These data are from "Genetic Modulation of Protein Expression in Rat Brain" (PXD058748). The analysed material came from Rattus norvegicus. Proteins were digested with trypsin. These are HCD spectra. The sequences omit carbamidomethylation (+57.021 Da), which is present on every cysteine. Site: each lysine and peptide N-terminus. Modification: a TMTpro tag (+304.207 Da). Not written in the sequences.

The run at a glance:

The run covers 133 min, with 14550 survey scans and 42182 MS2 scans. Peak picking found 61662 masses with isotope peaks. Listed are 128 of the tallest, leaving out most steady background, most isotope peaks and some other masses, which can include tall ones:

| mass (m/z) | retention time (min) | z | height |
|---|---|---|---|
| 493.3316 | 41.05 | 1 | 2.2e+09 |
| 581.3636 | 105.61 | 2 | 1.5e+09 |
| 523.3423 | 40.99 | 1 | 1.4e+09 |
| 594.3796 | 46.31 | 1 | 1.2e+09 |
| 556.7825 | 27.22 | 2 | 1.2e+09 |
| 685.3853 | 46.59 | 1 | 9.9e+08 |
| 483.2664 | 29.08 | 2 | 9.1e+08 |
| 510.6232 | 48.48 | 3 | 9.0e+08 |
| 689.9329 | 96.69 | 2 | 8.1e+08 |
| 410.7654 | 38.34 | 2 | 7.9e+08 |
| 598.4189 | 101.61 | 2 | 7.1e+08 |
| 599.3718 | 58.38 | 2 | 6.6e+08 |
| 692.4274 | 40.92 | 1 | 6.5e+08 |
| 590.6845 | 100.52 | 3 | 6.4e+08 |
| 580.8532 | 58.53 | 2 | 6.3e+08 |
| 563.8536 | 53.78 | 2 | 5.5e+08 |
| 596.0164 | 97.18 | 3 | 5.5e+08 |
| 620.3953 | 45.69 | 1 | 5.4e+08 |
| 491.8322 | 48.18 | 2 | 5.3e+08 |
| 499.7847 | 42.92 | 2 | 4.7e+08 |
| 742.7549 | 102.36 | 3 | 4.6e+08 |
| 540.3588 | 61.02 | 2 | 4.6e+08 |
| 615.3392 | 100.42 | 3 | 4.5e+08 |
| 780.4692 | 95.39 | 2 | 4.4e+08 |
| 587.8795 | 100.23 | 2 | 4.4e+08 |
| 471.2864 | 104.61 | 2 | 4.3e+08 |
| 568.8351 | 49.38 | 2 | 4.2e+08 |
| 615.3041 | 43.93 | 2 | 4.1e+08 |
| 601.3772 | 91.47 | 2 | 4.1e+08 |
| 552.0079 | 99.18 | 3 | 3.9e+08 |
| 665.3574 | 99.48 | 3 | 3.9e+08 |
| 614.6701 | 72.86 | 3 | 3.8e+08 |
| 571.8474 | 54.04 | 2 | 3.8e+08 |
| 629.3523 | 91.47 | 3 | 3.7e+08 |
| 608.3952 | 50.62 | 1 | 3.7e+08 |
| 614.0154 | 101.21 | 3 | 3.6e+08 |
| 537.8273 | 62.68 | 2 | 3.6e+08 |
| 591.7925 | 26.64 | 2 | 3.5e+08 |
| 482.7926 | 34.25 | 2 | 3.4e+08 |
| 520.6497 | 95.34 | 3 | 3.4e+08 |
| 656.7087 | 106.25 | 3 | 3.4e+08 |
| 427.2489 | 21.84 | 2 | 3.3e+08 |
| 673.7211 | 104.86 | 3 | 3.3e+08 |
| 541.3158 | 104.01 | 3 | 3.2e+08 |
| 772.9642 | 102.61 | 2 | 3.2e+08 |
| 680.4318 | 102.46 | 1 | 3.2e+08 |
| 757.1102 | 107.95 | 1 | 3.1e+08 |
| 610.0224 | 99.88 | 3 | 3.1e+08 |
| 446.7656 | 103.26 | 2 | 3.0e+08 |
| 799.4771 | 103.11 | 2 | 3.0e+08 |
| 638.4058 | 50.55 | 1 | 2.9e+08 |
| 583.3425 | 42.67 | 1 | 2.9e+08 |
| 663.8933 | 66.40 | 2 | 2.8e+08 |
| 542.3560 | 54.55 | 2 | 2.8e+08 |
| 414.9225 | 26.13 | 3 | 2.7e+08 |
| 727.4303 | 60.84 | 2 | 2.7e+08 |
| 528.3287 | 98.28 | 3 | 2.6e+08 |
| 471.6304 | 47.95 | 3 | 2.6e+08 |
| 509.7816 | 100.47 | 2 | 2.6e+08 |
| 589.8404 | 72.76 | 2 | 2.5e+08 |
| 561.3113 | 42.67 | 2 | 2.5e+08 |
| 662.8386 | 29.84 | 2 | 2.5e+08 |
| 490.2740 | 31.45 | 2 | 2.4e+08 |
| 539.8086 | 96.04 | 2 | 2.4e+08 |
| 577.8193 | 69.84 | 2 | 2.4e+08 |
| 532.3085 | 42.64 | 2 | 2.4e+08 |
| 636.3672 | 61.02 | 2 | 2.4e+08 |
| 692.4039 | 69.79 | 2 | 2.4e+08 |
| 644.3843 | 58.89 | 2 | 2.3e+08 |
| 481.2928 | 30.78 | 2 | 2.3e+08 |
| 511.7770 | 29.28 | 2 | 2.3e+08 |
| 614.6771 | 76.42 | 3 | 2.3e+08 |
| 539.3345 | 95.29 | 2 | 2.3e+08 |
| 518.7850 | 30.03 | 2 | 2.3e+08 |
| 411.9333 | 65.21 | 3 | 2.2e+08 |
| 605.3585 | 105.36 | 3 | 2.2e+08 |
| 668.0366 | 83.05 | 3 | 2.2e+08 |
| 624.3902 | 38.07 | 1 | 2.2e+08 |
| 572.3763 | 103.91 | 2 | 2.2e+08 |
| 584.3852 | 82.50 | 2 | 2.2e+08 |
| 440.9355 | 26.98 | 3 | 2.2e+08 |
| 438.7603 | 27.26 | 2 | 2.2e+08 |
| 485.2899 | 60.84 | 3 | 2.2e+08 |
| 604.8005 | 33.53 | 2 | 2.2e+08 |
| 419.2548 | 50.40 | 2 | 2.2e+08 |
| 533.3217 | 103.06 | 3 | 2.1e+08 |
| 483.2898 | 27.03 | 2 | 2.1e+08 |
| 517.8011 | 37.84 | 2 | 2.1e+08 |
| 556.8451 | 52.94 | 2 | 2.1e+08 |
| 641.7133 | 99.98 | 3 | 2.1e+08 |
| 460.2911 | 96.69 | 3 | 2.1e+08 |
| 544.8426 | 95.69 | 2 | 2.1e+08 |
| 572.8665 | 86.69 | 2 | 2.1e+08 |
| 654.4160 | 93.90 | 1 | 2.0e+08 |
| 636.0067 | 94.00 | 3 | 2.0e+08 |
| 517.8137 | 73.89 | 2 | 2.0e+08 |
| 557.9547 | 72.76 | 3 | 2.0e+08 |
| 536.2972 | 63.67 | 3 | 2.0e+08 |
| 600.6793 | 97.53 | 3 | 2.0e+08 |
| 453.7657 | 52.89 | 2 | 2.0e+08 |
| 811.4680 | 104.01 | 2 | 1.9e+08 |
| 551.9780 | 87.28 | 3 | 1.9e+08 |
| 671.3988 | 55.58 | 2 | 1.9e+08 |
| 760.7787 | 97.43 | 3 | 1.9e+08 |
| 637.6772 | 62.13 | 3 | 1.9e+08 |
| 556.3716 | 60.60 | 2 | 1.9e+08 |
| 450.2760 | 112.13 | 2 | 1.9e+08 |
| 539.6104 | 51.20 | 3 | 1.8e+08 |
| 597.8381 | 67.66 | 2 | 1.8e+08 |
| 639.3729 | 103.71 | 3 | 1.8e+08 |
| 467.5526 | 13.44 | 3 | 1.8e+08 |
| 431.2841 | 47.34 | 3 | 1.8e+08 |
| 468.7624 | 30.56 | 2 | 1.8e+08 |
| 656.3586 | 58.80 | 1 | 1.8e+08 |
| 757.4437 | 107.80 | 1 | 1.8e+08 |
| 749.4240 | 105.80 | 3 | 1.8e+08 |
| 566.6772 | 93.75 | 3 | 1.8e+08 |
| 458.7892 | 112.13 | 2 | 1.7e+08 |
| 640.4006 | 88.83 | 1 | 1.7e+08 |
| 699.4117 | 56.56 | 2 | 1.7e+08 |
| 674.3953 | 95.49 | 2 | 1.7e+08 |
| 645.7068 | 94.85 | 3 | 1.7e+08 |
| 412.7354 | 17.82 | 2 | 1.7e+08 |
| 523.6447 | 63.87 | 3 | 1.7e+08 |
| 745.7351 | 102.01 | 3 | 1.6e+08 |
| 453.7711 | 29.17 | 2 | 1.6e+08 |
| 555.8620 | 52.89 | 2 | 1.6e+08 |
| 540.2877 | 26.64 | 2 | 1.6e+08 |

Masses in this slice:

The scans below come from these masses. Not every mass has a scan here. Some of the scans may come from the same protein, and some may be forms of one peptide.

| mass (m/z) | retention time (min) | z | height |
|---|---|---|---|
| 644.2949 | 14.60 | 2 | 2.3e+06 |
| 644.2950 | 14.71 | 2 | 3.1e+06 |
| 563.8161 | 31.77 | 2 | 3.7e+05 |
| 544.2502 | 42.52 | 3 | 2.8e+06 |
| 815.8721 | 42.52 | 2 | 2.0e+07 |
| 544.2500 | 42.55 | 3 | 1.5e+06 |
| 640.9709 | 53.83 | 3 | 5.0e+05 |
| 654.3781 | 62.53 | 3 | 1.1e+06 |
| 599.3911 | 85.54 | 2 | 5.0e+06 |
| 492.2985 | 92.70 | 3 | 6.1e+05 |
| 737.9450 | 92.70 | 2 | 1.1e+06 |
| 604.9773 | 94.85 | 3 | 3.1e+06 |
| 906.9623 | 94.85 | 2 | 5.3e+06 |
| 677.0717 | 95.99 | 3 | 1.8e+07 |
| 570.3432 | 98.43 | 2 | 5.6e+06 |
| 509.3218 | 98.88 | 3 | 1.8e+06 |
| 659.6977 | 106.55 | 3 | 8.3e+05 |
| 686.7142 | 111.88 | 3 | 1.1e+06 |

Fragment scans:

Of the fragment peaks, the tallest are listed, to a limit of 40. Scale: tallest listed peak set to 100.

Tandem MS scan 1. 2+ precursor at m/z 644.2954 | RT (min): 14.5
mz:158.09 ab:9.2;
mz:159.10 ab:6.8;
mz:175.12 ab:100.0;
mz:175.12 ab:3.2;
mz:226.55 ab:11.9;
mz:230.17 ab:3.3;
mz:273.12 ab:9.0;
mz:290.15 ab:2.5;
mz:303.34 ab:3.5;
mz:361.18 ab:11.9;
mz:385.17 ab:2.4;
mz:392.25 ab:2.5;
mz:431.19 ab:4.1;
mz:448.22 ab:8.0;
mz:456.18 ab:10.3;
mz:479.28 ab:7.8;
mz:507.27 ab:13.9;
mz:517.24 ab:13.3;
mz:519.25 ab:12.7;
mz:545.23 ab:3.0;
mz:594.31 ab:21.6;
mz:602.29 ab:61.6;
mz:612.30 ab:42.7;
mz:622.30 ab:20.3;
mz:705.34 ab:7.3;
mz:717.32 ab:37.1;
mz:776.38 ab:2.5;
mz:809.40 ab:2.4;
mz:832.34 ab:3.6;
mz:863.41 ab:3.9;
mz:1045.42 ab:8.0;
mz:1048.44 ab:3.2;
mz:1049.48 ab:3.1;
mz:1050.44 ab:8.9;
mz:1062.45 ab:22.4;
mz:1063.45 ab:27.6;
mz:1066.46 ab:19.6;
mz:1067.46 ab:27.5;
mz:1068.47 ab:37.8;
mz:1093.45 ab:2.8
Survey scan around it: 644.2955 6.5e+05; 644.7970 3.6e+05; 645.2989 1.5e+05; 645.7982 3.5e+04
Likeliest peptide: SDDM(ox)ASADR - 99%
Interpreted peaks:
158.09  y1-NH3
175.12  y1
273.12  y2-NH3
290.15  y2
361.18  y3
392.25  b1
431.19  y4-NH3
448.22  y4
479.28  a2
507.27  b2
519.25  y5
594.31  a3
602.29  y6-CH4SO
612.30  precursor-CH4SO²⁺
622.30  b3
705.34  b4-CH4SO
717.32  y7-CH4SO
776.38  b5-CH4SO
832.34  y8-CH4SO
863.41  b6-CH4SO
1049.48  b8-CH4SO

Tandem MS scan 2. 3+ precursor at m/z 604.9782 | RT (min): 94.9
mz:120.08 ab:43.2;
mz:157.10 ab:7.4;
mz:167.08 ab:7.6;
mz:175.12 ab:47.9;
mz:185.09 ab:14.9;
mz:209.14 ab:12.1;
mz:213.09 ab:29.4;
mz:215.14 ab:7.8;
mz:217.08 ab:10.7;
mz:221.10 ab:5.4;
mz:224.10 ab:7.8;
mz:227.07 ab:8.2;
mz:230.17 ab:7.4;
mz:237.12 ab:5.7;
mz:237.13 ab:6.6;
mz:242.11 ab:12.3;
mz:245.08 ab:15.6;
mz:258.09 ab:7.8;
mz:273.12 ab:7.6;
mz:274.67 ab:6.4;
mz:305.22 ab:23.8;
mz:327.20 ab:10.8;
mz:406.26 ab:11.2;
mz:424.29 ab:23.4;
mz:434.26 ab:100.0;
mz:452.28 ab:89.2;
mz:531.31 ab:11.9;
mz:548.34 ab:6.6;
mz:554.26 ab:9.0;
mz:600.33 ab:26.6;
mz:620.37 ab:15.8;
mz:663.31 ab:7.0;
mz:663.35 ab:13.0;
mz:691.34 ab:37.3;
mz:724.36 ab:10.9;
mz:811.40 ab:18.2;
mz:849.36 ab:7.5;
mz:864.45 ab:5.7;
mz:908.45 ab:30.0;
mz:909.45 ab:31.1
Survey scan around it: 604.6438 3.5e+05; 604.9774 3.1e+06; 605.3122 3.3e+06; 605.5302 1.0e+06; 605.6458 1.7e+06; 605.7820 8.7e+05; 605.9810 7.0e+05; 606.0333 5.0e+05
Likeliest peptide: EPCITPSGITYDR - 99%
Interpreted peaks:
175.12  y1
224.10  internal PSG-H2O
242.11  internal PSG
273.12  y2-NH3
305.22  whole tag
406.26  a1
434.26  b1
531.31  b2
554.26  y4
663.35  a3
691.34  b3
724.36  y6
811.40  y7
908.45  y8
909.45  y8 isotope

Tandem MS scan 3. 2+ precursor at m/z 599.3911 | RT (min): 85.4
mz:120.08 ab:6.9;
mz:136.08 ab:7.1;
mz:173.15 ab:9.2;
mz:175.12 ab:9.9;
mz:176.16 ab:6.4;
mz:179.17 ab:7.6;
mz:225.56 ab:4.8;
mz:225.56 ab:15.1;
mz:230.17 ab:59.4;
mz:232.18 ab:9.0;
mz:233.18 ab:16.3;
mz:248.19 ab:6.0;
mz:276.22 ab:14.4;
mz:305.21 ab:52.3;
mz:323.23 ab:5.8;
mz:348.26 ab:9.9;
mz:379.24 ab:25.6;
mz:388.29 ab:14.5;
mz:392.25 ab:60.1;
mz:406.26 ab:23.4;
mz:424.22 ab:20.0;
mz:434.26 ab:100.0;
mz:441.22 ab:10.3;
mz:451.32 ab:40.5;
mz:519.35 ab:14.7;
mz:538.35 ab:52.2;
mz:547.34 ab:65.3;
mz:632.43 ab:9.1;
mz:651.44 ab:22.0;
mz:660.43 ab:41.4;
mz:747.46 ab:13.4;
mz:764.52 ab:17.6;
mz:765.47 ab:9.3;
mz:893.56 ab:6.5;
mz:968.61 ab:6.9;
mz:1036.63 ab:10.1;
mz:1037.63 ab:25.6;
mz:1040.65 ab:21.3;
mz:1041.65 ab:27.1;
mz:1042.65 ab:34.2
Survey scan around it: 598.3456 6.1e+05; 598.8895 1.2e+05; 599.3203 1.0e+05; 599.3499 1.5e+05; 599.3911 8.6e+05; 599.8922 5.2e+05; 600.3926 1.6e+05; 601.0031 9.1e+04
Likeliest peptide: not identified

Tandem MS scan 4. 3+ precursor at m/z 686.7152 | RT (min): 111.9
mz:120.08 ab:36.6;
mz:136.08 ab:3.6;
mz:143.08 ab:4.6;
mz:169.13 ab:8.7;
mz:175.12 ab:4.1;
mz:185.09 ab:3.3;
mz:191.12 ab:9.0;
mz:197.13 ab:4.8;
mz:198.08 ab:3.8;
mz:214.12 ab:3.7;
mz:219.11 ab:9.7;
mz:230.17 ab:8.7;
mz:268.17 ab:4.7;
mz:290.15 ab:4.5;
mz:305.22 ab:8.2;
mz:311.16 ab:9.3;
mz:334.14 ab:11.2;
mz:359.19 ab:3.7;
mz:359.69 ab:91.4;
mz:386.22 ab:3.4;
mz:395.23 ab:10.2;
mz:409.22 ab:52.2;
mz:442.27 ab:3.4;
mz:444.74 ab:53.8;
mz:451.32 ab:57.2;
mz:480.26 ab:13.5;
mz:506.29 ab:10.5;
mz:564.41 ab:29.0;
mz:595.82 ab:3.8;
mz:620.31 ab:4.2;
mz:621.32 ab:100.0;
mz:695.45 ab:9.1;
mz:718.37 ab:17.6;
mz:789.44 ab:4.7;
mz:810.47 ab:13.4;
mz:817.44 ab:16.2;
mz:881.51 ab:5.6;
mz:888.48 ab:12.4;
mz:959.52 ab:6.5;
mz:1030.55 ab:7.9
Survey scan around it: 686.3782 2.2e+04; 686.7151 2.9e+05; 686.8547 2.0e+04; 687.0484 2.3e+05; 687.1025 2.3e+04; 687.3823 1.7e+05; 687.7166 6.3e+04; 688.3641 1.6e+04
Likeliest peptide: SNDPVAAAFADMLK - 99%
Interpreted peaks:
120.08  immonium F
143.08  internal AA
169.13  internal PV-CO
191.12  internal AF-CO
197.13  internal PV
214.12  internal AAA
219.11  internal AF
268.17  internal PVA
290.15  internal AAF
305.22  whole tag
334.14  internal FAD
451.32  y1
506.29  b2
564.41  y2
621.32  b3
695.45  y3
718.37  b4
789.44  a5
810.47  y4
817.44  b5
881.51  y5
888.48  b6
959.52  b7
1030.55  b8

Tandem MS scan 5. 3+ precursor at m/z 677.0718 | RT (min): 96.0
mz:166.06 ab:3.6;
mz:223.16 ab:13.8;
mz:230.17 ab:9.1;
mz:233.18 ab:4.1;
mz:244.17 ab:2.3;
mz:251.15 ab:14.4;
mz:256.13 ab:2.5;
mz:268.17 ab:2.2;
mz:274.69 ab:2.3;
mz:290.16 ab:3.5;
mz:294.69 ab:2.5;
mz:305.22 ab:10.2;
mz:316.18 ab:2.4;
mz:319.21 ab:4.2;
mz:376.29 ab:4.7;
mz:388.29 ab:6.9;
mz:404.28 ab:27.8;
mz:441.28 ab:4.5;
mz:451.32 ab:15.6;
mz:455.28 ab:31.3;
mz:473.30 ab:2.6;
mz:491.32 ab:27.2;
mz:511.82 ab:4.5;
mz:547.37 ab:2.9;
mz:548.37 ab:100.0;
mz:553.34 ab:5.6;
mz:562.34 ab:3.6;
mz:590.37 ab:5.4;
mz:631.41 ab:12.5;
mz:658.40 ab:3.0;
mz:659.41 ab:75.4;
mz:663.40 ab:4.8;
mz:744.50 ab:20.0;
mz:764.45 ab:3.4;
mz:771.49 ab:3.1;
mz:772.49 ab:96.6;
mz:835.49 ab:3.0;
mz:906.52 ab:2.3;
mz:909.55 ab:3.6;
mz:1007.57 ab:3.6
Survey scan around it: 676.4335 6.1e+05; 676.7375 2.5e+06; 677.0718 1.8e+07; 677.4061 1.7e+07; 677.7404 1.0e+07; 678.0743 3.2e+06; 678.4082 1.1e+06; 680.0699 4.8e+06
Likeliest peptide: VSPAIHITAATDPK - 99%
Interpreted peaks:
223.16  internal IH-CO
251.15  internal IH
256.13  internal SPA
274.69  y2²⁺
305.22  whole tag
376.29  a1
404.28  b1
451.32  y1
455.28  b6²⁺
473.30  b2-H2O
491.32  b2
511.82  b7²⁺
548.37  y2
553.34  b8-H2O²⁺
562.34  b8²⁺
631.41  a4
659.41  b4
663.40  y3
744.50  a5
764.45  y4
772.49  b5
835.49  y5
906.52  y6
909.55  b6
1007.57  y7

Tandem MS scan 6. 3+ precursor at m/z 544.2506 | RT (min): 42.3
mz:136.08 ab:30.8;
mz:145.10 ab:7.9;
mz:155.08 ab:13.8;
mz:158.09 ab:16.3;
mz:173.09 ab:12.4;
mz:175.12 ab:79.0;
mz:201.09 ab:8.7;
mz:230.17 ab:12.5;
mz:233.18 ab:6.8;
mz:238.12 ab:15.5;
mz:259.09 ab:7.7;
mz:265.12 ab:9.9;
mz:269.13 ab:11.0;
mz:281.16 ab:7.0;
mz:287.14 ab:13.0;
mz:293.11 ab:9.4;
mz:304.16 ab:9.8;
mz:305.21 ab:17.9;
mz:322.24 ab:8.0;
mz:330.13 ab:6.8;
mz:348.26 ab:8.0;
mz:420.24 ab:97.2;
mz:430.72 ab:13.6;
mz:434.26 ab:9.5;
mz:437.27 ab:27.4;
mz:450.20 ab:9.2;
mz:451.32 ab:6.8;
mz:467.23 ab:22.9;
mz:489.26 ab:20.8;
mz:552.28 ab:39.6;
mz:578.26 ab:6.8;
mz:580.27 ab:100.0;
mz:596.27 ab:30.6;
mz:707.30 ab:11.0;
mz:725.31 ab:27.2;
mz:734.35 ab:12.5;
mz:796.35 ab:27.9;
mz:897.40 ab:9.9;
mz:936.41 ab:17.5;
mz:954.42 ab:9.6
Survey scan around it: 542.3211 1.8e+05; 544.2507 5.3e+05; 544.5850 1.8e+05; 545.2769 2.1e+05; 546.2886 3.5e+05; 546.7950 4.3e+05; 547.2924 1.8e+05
Likeliest peptide: DCPGTAEEYER - 99%
Interpreted peaks:
136.08  immonium Y
145.10  internal TA-CO
155.08  internal PG
158.09  y1-NH3
173.09  internal TA
175.12  y1
201.09  internal AE
259.09  internal EE
265.12  internal EY-CO
287.14  y2-NH3
293.11  internal EY
304.16  y2
305.21  whole tag
330.13  internal AEE
420.24  b1
450.20  y3-NH3
467.23  y3
552.28  a2
578.26  y4-H2O
580.27  b2
596.27  y4
707.30  y5-H2O
725.31  y5
734.35  b4
796.35  y6
897.40  y7
936.41  y8-H2O
954.42  y8

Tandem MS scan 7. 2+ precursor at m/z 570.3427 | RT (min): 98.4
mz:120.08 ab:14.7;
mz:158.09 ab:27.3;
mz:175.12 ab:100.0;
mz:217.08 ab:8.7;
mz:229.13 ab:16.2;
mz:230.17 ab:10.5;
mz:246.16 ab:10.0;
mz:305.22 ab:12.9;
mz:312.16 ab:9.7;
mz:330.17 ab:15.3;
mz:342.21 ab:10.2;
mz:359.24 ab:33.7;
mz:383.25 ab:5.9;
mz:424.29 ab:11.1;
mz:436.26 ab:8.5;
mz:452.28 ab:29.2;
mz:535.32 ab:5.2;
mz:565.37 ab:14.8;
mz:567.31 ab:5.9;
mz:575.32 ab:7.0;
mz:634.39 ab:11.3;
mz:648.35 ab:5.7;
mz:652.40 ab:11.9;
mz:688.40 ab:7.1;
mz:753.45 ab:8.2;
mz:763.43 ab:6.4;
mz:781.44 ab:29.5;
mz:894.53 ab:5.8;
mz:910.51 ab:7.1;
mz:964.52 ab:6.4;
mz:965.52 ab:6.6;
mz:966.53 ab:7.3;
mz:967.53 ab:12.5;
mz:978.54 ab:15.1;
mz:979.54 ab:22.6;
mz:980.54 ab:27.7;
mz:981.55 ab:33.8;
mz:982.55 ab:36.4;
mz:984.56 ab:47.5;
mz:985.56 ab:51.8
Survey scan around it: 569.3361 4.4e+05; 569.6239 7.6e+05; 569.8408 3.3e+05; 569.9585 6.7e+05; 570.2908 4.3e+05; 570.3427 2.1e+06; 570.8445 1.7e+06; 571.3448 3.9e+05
Likeliest peptide: FISELAR - 99%
Interpreted peaks:
120.08  immonium F
158.09  y1-NH3
175.12  y1
217.08  internal SE
229.13  y2-NH3
246.16  y2
305.22  whole tag
312.16  internal ISE-H2O
330.17  internal ISE
342.21  y3-NH3
359.24  y3
424.29  a1
452.28  b1
565.37  b2
575.32  y5
634.39  b3-H2O
652.40  b3
688.40  y6
753.45  a4
763.43  b4-H2O
781.44  b4
894.53  b5

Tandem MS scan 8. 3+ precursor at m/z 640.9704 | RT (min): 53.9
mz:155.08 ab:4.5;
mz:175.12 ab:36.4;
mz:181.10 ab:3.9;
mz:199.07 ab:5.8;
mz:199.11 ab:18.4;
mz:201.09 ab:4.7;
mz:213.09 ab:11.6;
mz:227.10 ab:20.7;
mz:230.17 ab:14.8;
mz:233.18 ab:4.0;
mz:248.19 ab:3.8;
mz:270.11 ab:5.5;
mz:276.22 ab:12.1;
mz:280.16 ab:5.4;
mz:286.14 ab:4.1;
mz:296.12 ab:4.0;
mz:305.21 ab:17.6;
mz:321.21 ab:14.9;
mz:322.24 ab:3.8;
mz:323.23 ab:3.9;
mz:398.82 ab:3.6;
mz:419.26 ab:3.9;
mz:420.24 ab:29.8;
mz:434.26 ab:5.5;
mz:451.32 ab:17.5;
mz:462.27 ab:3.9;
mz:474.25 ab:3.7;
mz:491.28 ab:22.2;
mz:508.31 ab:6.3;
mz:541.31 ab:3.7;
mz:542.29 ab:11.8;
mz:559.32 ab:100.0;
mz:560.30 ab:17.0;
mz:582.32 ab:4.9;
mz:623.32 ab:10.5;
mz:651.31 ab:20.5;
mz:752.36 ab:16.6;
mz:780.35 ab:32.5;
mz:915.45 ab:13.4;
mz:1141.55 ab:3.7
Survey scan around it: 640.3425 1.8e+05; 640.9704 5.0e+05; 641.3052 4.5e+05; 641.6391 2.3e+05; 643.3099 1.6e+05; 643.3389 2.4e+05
Likeliest peptide: DACEPESGPDPSTVR - 99%
Interpreted peaks:
155.08  internal GP
175.12  y1
199.11  internal EP-CO
213.09  internal PD
227.10  internal EP
270.11  internal GPD
280.16  y5²⁺
286.14  internal PST
305.21  whole tag
420.24  b1
462.27  y4
491.28  b2
541.31  y5-H2O
542.29  y5-NH3
559.32  y5
623.32  a3
651.31  b3
752.36  a4
780.35  b4
915.45  y9
1141.55  y11

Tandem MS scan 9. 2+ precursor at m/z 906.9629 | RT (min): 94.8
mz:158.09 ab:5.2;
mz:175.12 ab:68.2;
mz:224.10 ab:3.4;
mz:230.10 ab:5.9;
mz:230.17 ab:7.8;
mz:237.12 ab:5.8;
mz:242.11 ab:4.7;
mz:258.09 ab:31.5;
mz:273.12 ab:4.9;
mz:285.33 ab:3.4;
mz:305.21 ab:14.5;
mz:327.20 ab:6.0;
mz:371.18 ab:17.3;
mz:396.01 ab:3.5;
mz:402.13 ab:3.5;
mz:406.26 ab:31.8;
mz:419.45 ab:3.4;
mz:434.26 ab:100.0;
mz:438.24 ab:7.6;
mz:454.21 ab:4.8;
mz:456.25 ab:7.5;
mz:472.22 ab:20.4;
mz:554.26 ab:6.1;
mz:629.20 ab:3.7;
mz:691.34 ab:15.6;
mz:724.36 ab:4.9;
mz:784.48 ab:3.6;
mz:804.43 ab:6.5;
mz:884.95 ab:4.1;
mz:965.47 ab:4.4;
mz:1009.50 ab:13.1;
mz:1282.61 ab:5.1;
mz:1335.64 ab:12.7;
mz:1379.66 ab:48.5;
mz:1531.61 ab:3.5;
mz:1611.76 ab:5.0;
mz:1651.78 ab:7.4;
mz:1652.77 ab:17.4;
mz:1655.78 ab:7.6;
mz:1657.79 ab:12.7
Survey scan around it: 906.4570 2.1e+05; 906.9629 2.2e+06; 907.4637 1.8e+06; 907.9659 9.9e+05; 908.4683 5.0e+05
The same neutral mass as scan 2, at another charge and at about the same time. Shared peaks include scan 2's b1, b3, y1, y4 and y6.
Likeliest peptide: EPCITPSGITYDR - 99%
Interpreted peaks:
158.09  y1-NH3
175.12  y1
224.10  internal PSG-H2O
230.10  internal PC-CO
242.11  internal PSG
258.09  internal PC
273.12  y2-NH3
305.21  whole tag
371.18  internal PCI
406.26  a1
434.26  b1
456.25  internal PSGIT
472.22  internal PCIT
554.26  y4
691.34  b3
724.36  y6
804.43  b4
1009.50  y9
1282.61  y11
1379.66  y12

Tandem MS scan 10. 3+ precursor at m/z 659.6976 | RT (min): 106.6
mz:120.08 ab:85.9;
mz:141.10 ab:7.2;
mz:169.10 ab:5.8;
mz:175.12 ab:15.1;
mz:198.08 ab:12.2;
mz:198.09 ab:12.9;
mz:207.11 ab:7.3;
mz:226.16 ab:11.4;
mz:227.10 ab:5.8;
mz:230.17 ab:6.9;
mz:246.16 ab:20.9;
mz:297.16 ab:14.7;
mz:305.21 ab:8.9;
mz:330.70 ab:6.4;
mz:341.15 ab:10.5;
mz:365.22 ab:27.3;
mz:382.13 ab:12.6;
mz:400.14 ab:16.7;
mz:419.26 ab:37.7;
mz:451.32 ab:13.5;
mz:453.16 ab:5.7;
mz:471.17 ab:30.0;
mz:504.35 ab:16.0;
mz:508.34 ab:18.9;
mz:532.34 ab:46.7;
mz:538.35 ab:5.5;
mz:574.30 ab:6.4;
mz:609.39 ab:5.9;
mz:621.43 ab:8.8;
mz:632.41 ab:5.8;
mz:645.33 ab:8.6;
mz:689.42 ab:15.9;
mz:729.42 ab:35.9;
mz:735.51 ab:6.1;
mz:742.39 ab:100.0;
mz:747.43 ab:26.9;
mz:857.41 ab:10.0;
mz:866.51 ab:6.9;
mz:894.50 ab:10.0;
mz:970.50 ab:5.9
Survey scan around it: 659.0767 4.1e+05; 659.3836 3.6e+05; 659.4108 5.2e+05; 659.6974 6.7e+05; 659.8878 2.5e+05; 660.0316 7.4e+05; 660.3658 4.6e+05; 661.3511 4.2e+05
Likeliest peptide: GGLQSFLLDPAQAEAR - 99%
Interpreted peaks:
120.08  immonium F
141.10  internal PA-CO
169.10  internal PA
175.12  y1
246.16  y2
297.16  internal PAQ
305.21  whole tag
419.26  b2
504.35  a3
532.34  b3
574.30  y5
645.33  y6
729.42  b5-H2O
742.39  y7
747.43  b5
857.41  y8
866.51  a6
894.50  b6
970.50  y9

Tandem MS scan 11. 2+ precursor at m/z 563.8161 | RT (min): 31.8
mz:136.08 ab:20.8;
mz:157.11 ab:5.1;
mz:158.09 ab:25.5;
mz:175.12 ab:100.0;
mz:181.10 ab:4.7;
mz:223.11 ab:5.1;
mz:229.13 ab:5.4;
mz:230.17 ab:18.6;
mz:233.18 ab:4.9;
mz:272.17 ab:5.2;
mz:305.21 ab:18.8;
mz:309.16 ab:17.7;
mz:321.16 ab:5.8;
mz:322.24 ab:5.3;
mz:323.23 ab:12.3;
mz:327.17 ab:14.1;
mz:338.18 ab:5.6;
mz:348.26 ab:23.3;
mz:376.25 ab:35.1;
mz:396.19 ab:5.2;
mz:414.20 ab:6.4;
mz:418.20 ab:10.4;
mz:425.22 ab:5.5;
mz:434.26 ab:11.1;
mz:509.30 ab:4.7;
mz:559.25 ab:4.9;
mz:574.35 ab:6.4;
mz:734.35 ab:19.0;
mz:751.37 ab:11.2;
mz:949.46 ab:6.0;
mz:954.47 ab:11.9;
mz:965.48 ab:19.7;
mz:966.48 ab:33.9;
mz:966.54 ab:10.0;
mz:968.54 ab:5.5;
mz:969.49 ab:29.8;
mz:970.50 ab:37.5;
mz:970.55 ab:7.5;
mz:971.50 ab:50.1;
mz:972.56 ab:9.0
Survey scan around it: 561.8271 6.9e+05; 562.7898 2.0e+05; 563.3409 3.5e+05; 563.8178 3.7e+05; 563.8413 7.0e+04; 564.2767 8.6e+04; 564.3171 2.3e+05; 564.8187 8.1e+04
Likeliest peptide: APTQSYR - 98%
Interpreted peaks:
136.08  immonium Y
157.11  y1-H2O
158.09  y1-NH3
175.12  y1
305.21  whole tag
309.16  internal PTQ-H2O
321.16  y2-NH3
327.17  internal PTQ
338.18  y2
348.26  a1
376.25  b1
414.20  internal PTQS
425.22  y3
574.35  b3
734.35  y6-NH3
751.37  y6

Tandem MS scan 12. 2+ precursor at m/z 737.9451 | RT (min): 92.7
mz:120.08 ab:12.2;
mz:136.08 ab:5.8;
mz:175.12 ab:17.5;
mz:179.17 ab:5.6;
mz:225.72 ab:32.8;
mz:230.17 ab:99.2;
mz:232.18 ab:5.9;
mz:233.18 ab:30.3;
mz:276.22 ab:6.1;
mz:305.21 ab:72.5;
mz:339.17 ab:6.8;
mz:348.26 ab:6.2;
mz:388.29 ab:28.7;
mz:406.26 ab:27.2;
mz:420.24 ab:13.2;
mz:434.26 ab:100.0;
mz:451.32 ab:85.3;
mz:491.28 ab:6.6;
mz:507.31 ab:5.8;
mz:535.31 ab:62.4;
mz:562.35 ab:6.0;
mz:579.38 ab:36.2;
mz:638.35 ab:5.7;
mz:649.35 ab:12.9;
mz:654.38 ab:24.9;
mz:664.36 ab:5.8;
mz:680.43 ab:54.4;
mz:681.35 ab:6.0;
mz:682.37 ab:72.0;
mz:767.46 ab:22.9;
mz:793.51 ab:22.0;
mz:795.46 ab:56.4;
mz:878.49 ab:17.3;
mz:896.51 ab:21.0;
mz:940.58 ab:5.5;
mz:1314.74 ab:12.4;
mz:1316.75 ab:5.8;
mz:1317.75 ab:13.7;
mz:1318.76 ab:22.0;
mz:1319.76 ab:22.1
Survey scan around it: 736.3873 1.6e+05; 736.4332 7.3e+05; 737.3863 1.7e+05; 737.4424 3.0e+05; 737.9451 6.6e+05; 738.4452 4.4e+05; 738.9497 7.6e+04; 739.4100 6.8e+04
Likeliest peptide: ETFLTQK - 99%
Interpreted peaks:
120.08  immonium F
305.21  whole tag
406.26  a1
434.26  b1
451.32  y1
507.31  a2
535.31  b2
562.35  y2-NH3
579.38  y2
654.38  a3
664.36  b3-H2O
680.43  y3
682.37  b3
767.46  a4
793.51  y4
795.46  b4
878.49  b5-H2O
896.51  b5
940.58  y5

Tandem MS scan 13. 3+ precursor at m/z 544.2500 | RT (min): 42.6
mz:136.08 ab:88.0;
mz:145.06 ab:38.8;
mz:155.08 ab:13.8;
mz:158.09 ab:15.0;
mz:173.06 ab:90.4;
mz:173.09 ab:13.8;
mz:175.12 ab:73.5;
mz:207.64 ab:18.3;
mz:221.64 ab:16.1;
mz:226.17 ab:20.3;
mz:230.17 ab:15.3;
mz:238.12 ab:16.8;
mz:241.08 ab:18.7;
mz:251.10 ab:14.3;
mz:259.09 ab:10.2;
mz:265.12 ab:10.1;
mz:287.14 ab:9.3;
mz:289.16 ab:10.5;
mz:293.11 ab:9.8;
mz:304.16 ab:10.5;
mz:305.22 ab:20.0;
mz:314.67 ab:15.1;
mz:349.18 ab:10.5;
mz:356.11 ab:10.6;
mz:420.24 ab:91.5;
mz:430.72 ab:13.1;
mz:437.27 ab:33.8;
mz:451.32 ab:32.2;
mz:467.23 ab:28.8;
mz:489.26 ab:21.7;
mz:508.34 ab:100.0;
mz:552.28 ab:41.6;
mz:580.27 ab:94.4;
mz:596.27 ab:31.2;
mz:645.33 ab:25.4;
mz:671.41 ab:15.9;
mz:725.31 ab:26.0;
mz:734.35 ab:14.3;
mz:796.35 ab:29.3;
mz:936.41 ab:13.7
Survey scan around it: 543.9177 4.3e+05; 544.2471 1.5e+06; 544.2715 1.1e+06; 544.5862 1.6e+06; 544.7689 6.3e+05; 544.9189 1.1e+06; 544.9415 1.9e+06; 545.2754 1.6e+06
Same precursor as scan 6 and at about the same time. Shared peaks include that scan's b2, b4, y1, y2, y3, y4, y5 and y6.
Likeliest peptide: DCPGTAEEYER - 99%
Interpreted peaks:
136.08  immonium Y
155.08  internal PG
158.09  y1-NH3
173.09  internal TA
175.12  y1
241.08  internal EE-H2O
259.09  internal EE
265.12  internal EY-CO
287.14  y2-NH3
293.11  internal EY
304.16  y2
305.22  whole tag
420.24  b1
467.23  y3
552.28  a2
580.27  b2
596.27  y4
725.31  y5
734.35  b4
796.35  y6
936.41  y8-H2O

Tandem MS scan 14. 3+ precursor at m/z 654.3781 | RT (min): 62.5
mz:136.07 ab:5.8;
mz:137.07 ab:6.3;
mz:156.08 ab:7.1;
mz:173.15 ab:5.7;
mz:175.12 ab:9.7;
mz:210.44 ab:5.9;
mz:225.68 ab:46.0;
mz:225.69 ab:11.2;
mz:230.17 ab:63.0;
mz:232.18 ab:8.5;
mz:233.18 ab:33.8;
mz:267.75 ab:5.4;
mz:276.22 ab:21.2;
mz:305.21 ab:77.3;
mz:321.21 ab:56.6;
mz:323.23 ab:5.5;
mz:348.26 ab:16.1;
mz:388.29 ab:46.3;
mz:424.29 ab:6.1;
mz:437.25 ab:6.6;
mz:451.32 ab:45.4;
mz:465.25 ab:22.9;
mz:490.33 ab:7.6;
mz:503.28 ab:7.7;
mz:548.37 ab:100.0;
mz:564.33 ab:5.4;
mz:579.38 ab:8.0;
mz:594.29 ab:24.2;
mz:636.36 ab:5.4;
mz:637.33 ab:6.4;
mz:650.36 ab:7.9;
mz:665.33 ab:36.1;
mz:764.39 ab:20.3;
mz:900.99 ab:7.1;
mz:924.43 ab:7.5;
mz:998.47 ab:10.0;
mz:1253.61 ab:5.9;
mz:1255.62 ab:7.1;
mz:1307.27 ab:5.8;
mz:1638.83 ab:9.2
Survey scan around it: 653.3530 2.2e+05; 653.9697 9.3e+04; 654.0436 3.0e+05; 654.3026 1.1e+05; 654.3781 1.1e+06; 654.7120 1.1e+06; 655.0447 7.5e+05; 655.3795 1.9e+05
Likeliest peptide: CEAVCGKPK - 99%
Interpreted peaks:
305.21  whole tag
437.25  a1
451.32  y1
465.25  b1
548.37  y2
594.29  b2
637.33  a3
650.36  internal CGK
665.33  b3
764.39  b4
924.43  b5

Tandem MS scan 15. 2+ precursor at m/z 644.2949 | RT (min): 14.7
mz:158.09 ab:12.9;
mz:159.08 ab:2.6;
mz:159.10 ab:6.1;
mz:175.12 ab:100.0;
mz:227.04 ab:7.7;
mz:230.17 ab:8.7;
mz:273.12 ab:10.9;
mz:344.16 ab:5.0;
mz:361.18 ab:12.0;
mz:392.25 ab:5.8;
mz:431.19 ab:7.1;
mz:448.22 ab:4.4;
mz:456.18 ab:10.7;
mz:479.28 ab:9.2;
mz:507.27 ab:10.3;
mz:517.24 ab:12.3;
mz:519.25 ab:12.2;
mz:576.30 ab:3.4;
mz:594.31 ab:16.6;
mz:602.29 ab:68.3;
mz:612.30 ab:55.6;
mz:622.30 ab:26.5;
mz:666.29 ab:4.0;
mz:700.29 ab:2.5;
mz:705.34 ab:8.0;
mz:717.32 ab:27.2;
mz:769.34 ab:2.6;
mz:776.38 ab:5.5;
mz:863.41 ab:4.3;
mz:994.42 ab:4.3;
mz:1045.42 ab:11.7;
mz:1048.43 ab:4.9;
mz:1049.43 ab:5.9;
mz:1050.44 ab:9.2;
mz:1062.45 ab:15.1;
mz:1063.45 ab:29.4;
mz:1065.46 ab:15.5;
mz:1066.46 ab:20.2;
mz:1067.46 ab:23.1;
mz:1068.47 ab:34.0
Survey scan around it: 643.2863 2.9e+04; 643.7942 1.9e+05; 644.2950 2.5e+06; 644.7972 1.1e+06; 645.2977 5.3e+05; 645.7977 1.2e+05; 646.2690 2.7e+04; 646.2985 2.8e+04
The same precursor as scan 1 and at about the same time. Recurring here: scan 1's b1, b2, b3, y1, y3, y4 and y5.
Likeliest peptide: SDDM(ox)ASADR - 99%
Interpreted peaks:
158.09  y1-NH3
175.12  y1
273.12  y2-NH3
344.16  y3-NH3
361.18  y3
392.25  b1
431.19  y4-NH3
448.22  y4
479.28  a2
507.27  b2
519.25  y5
594.31  a3
602.29  y6-CH4SO
612.30  precursor-CH4SO²⁺
622.30  b3
666.29  y6
705.34  b4-CH4SO
717.32  y7-CH4SO
769.34  b4
776.38  b5-CH4SO
863.41  b6-CH4SO

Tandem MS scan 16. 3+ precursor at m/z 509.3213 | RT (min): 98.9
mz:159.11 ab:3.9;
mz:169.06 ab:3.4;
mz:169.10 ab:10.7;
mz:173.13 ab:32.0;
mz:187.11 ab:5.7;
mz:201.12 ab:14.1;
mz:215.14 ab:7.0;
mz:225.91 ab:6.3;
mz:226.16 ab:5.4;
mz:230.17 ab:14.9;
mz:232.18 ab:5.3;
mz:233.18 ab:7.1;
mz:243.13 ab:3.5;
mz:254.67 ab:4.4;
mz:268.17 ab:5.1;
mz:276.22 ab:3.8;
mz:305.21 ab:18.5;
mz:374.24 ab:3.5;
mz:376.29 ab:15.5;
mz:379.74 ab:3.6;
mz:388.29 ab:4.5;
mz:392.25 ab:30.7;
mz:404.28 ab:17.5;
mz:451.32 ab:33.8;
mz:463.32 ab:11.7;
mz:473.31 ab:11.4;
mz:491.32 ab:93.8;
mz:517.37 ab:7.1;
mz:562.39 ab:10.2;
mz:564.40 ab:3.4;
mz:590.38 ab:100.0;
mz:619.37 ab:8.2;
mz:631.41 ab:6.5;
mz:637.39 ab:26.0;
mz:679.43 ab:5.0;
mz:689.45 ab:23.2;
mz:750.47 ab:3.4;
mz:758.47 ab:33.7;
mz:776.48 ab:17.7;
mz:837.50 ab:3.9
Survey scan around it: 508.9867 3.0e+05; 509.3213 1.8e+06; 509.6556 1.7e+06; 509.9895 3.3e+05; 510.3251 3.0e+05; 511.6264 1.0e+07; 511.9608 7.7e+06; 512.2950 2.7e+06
Likeliest peptide: LVATSLEGK - 98%
Interpreted peaks:
173.13  internal SL-CO
201.12  internal SL
215.14  internal LE-CO
226.16  y1²⁺
243.13  internal LE
254.67  y2²⁺
305.21  whole tag
451.32  y1
491.32  y2-NH3
517.37  b2
619.37  y3-H2O
637.39  y3
689.45  b4
750.47  y4
758.47  b5-H2O
776.48  b5
837.50  y5

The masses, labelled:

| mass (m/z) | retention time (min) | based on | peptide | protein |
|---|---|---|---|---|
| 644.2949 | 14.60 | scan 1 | SDDM(ox)ASADR | Camkv |
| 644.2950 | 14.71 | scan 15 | SDDM(ox)ASADR | Camkv |
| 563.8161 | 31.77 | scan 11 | APTQSYR | Fam162a |
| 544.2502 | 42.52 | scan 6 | DCPGTAEEYER | Cyfip2 |
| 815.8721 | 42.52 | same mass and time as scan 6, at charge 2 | DCPGTAEEYER | Cyfip2 |
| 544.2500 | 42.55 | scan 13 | DCPGTAEEYER | Cyfip2 |
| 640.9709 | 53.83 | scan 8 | DACEPESGPDPSTVR | Bsn |
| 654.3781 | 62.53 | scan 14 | CEAVCGKPK | Hp |
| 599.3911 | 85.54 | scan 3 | not assigned | - |
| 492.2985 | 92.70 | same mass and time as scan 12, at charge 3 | ETFLTQK | Nup98 |
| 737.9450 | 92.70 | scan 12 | ETFLTQK | Nup98 |
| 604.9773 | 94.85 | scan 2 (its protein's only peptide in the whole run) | EPCITPSGITYDR | Stub1 (rests on one peptide) |
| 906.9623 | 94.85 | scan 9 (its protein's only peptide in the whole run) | EPCITPSGITYDR | Stub1 (rests on one peptide) |
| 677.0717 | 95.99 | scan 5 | VSPAIHITAATDPK | Bsn |
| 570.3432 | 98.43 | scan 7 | FISELAR | Cyfip2 |
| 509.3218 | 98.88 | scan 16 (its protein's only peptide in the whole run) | LVATSLEGK | Dnaaf10 (rests on one peptide) |
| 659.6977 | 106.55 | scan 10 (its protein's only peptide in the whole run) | GGLQSFLLDPAQAEAR | Epb41l1 (or a close relative) (rests on one peptide) |
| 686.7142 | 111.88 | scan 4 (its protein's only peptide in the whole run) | SNDPVAAAFADMLK | Tmod3 (rests on one peptide) |

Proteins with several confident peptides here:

- Scans 5 and 8: 2 peptides of Protein bassoon (Bsn, O88778). These scans cover residues 2558-2572 and 2678-2691 of its 3938 residues.
- Scans 6, 7 and 13: 2 peptides of Cytoplasmic FMR1-interacting protein (Cyfip2, A0A0G2JT63). These scans cover residues 359-365 and 426-436 of its 1278 residues.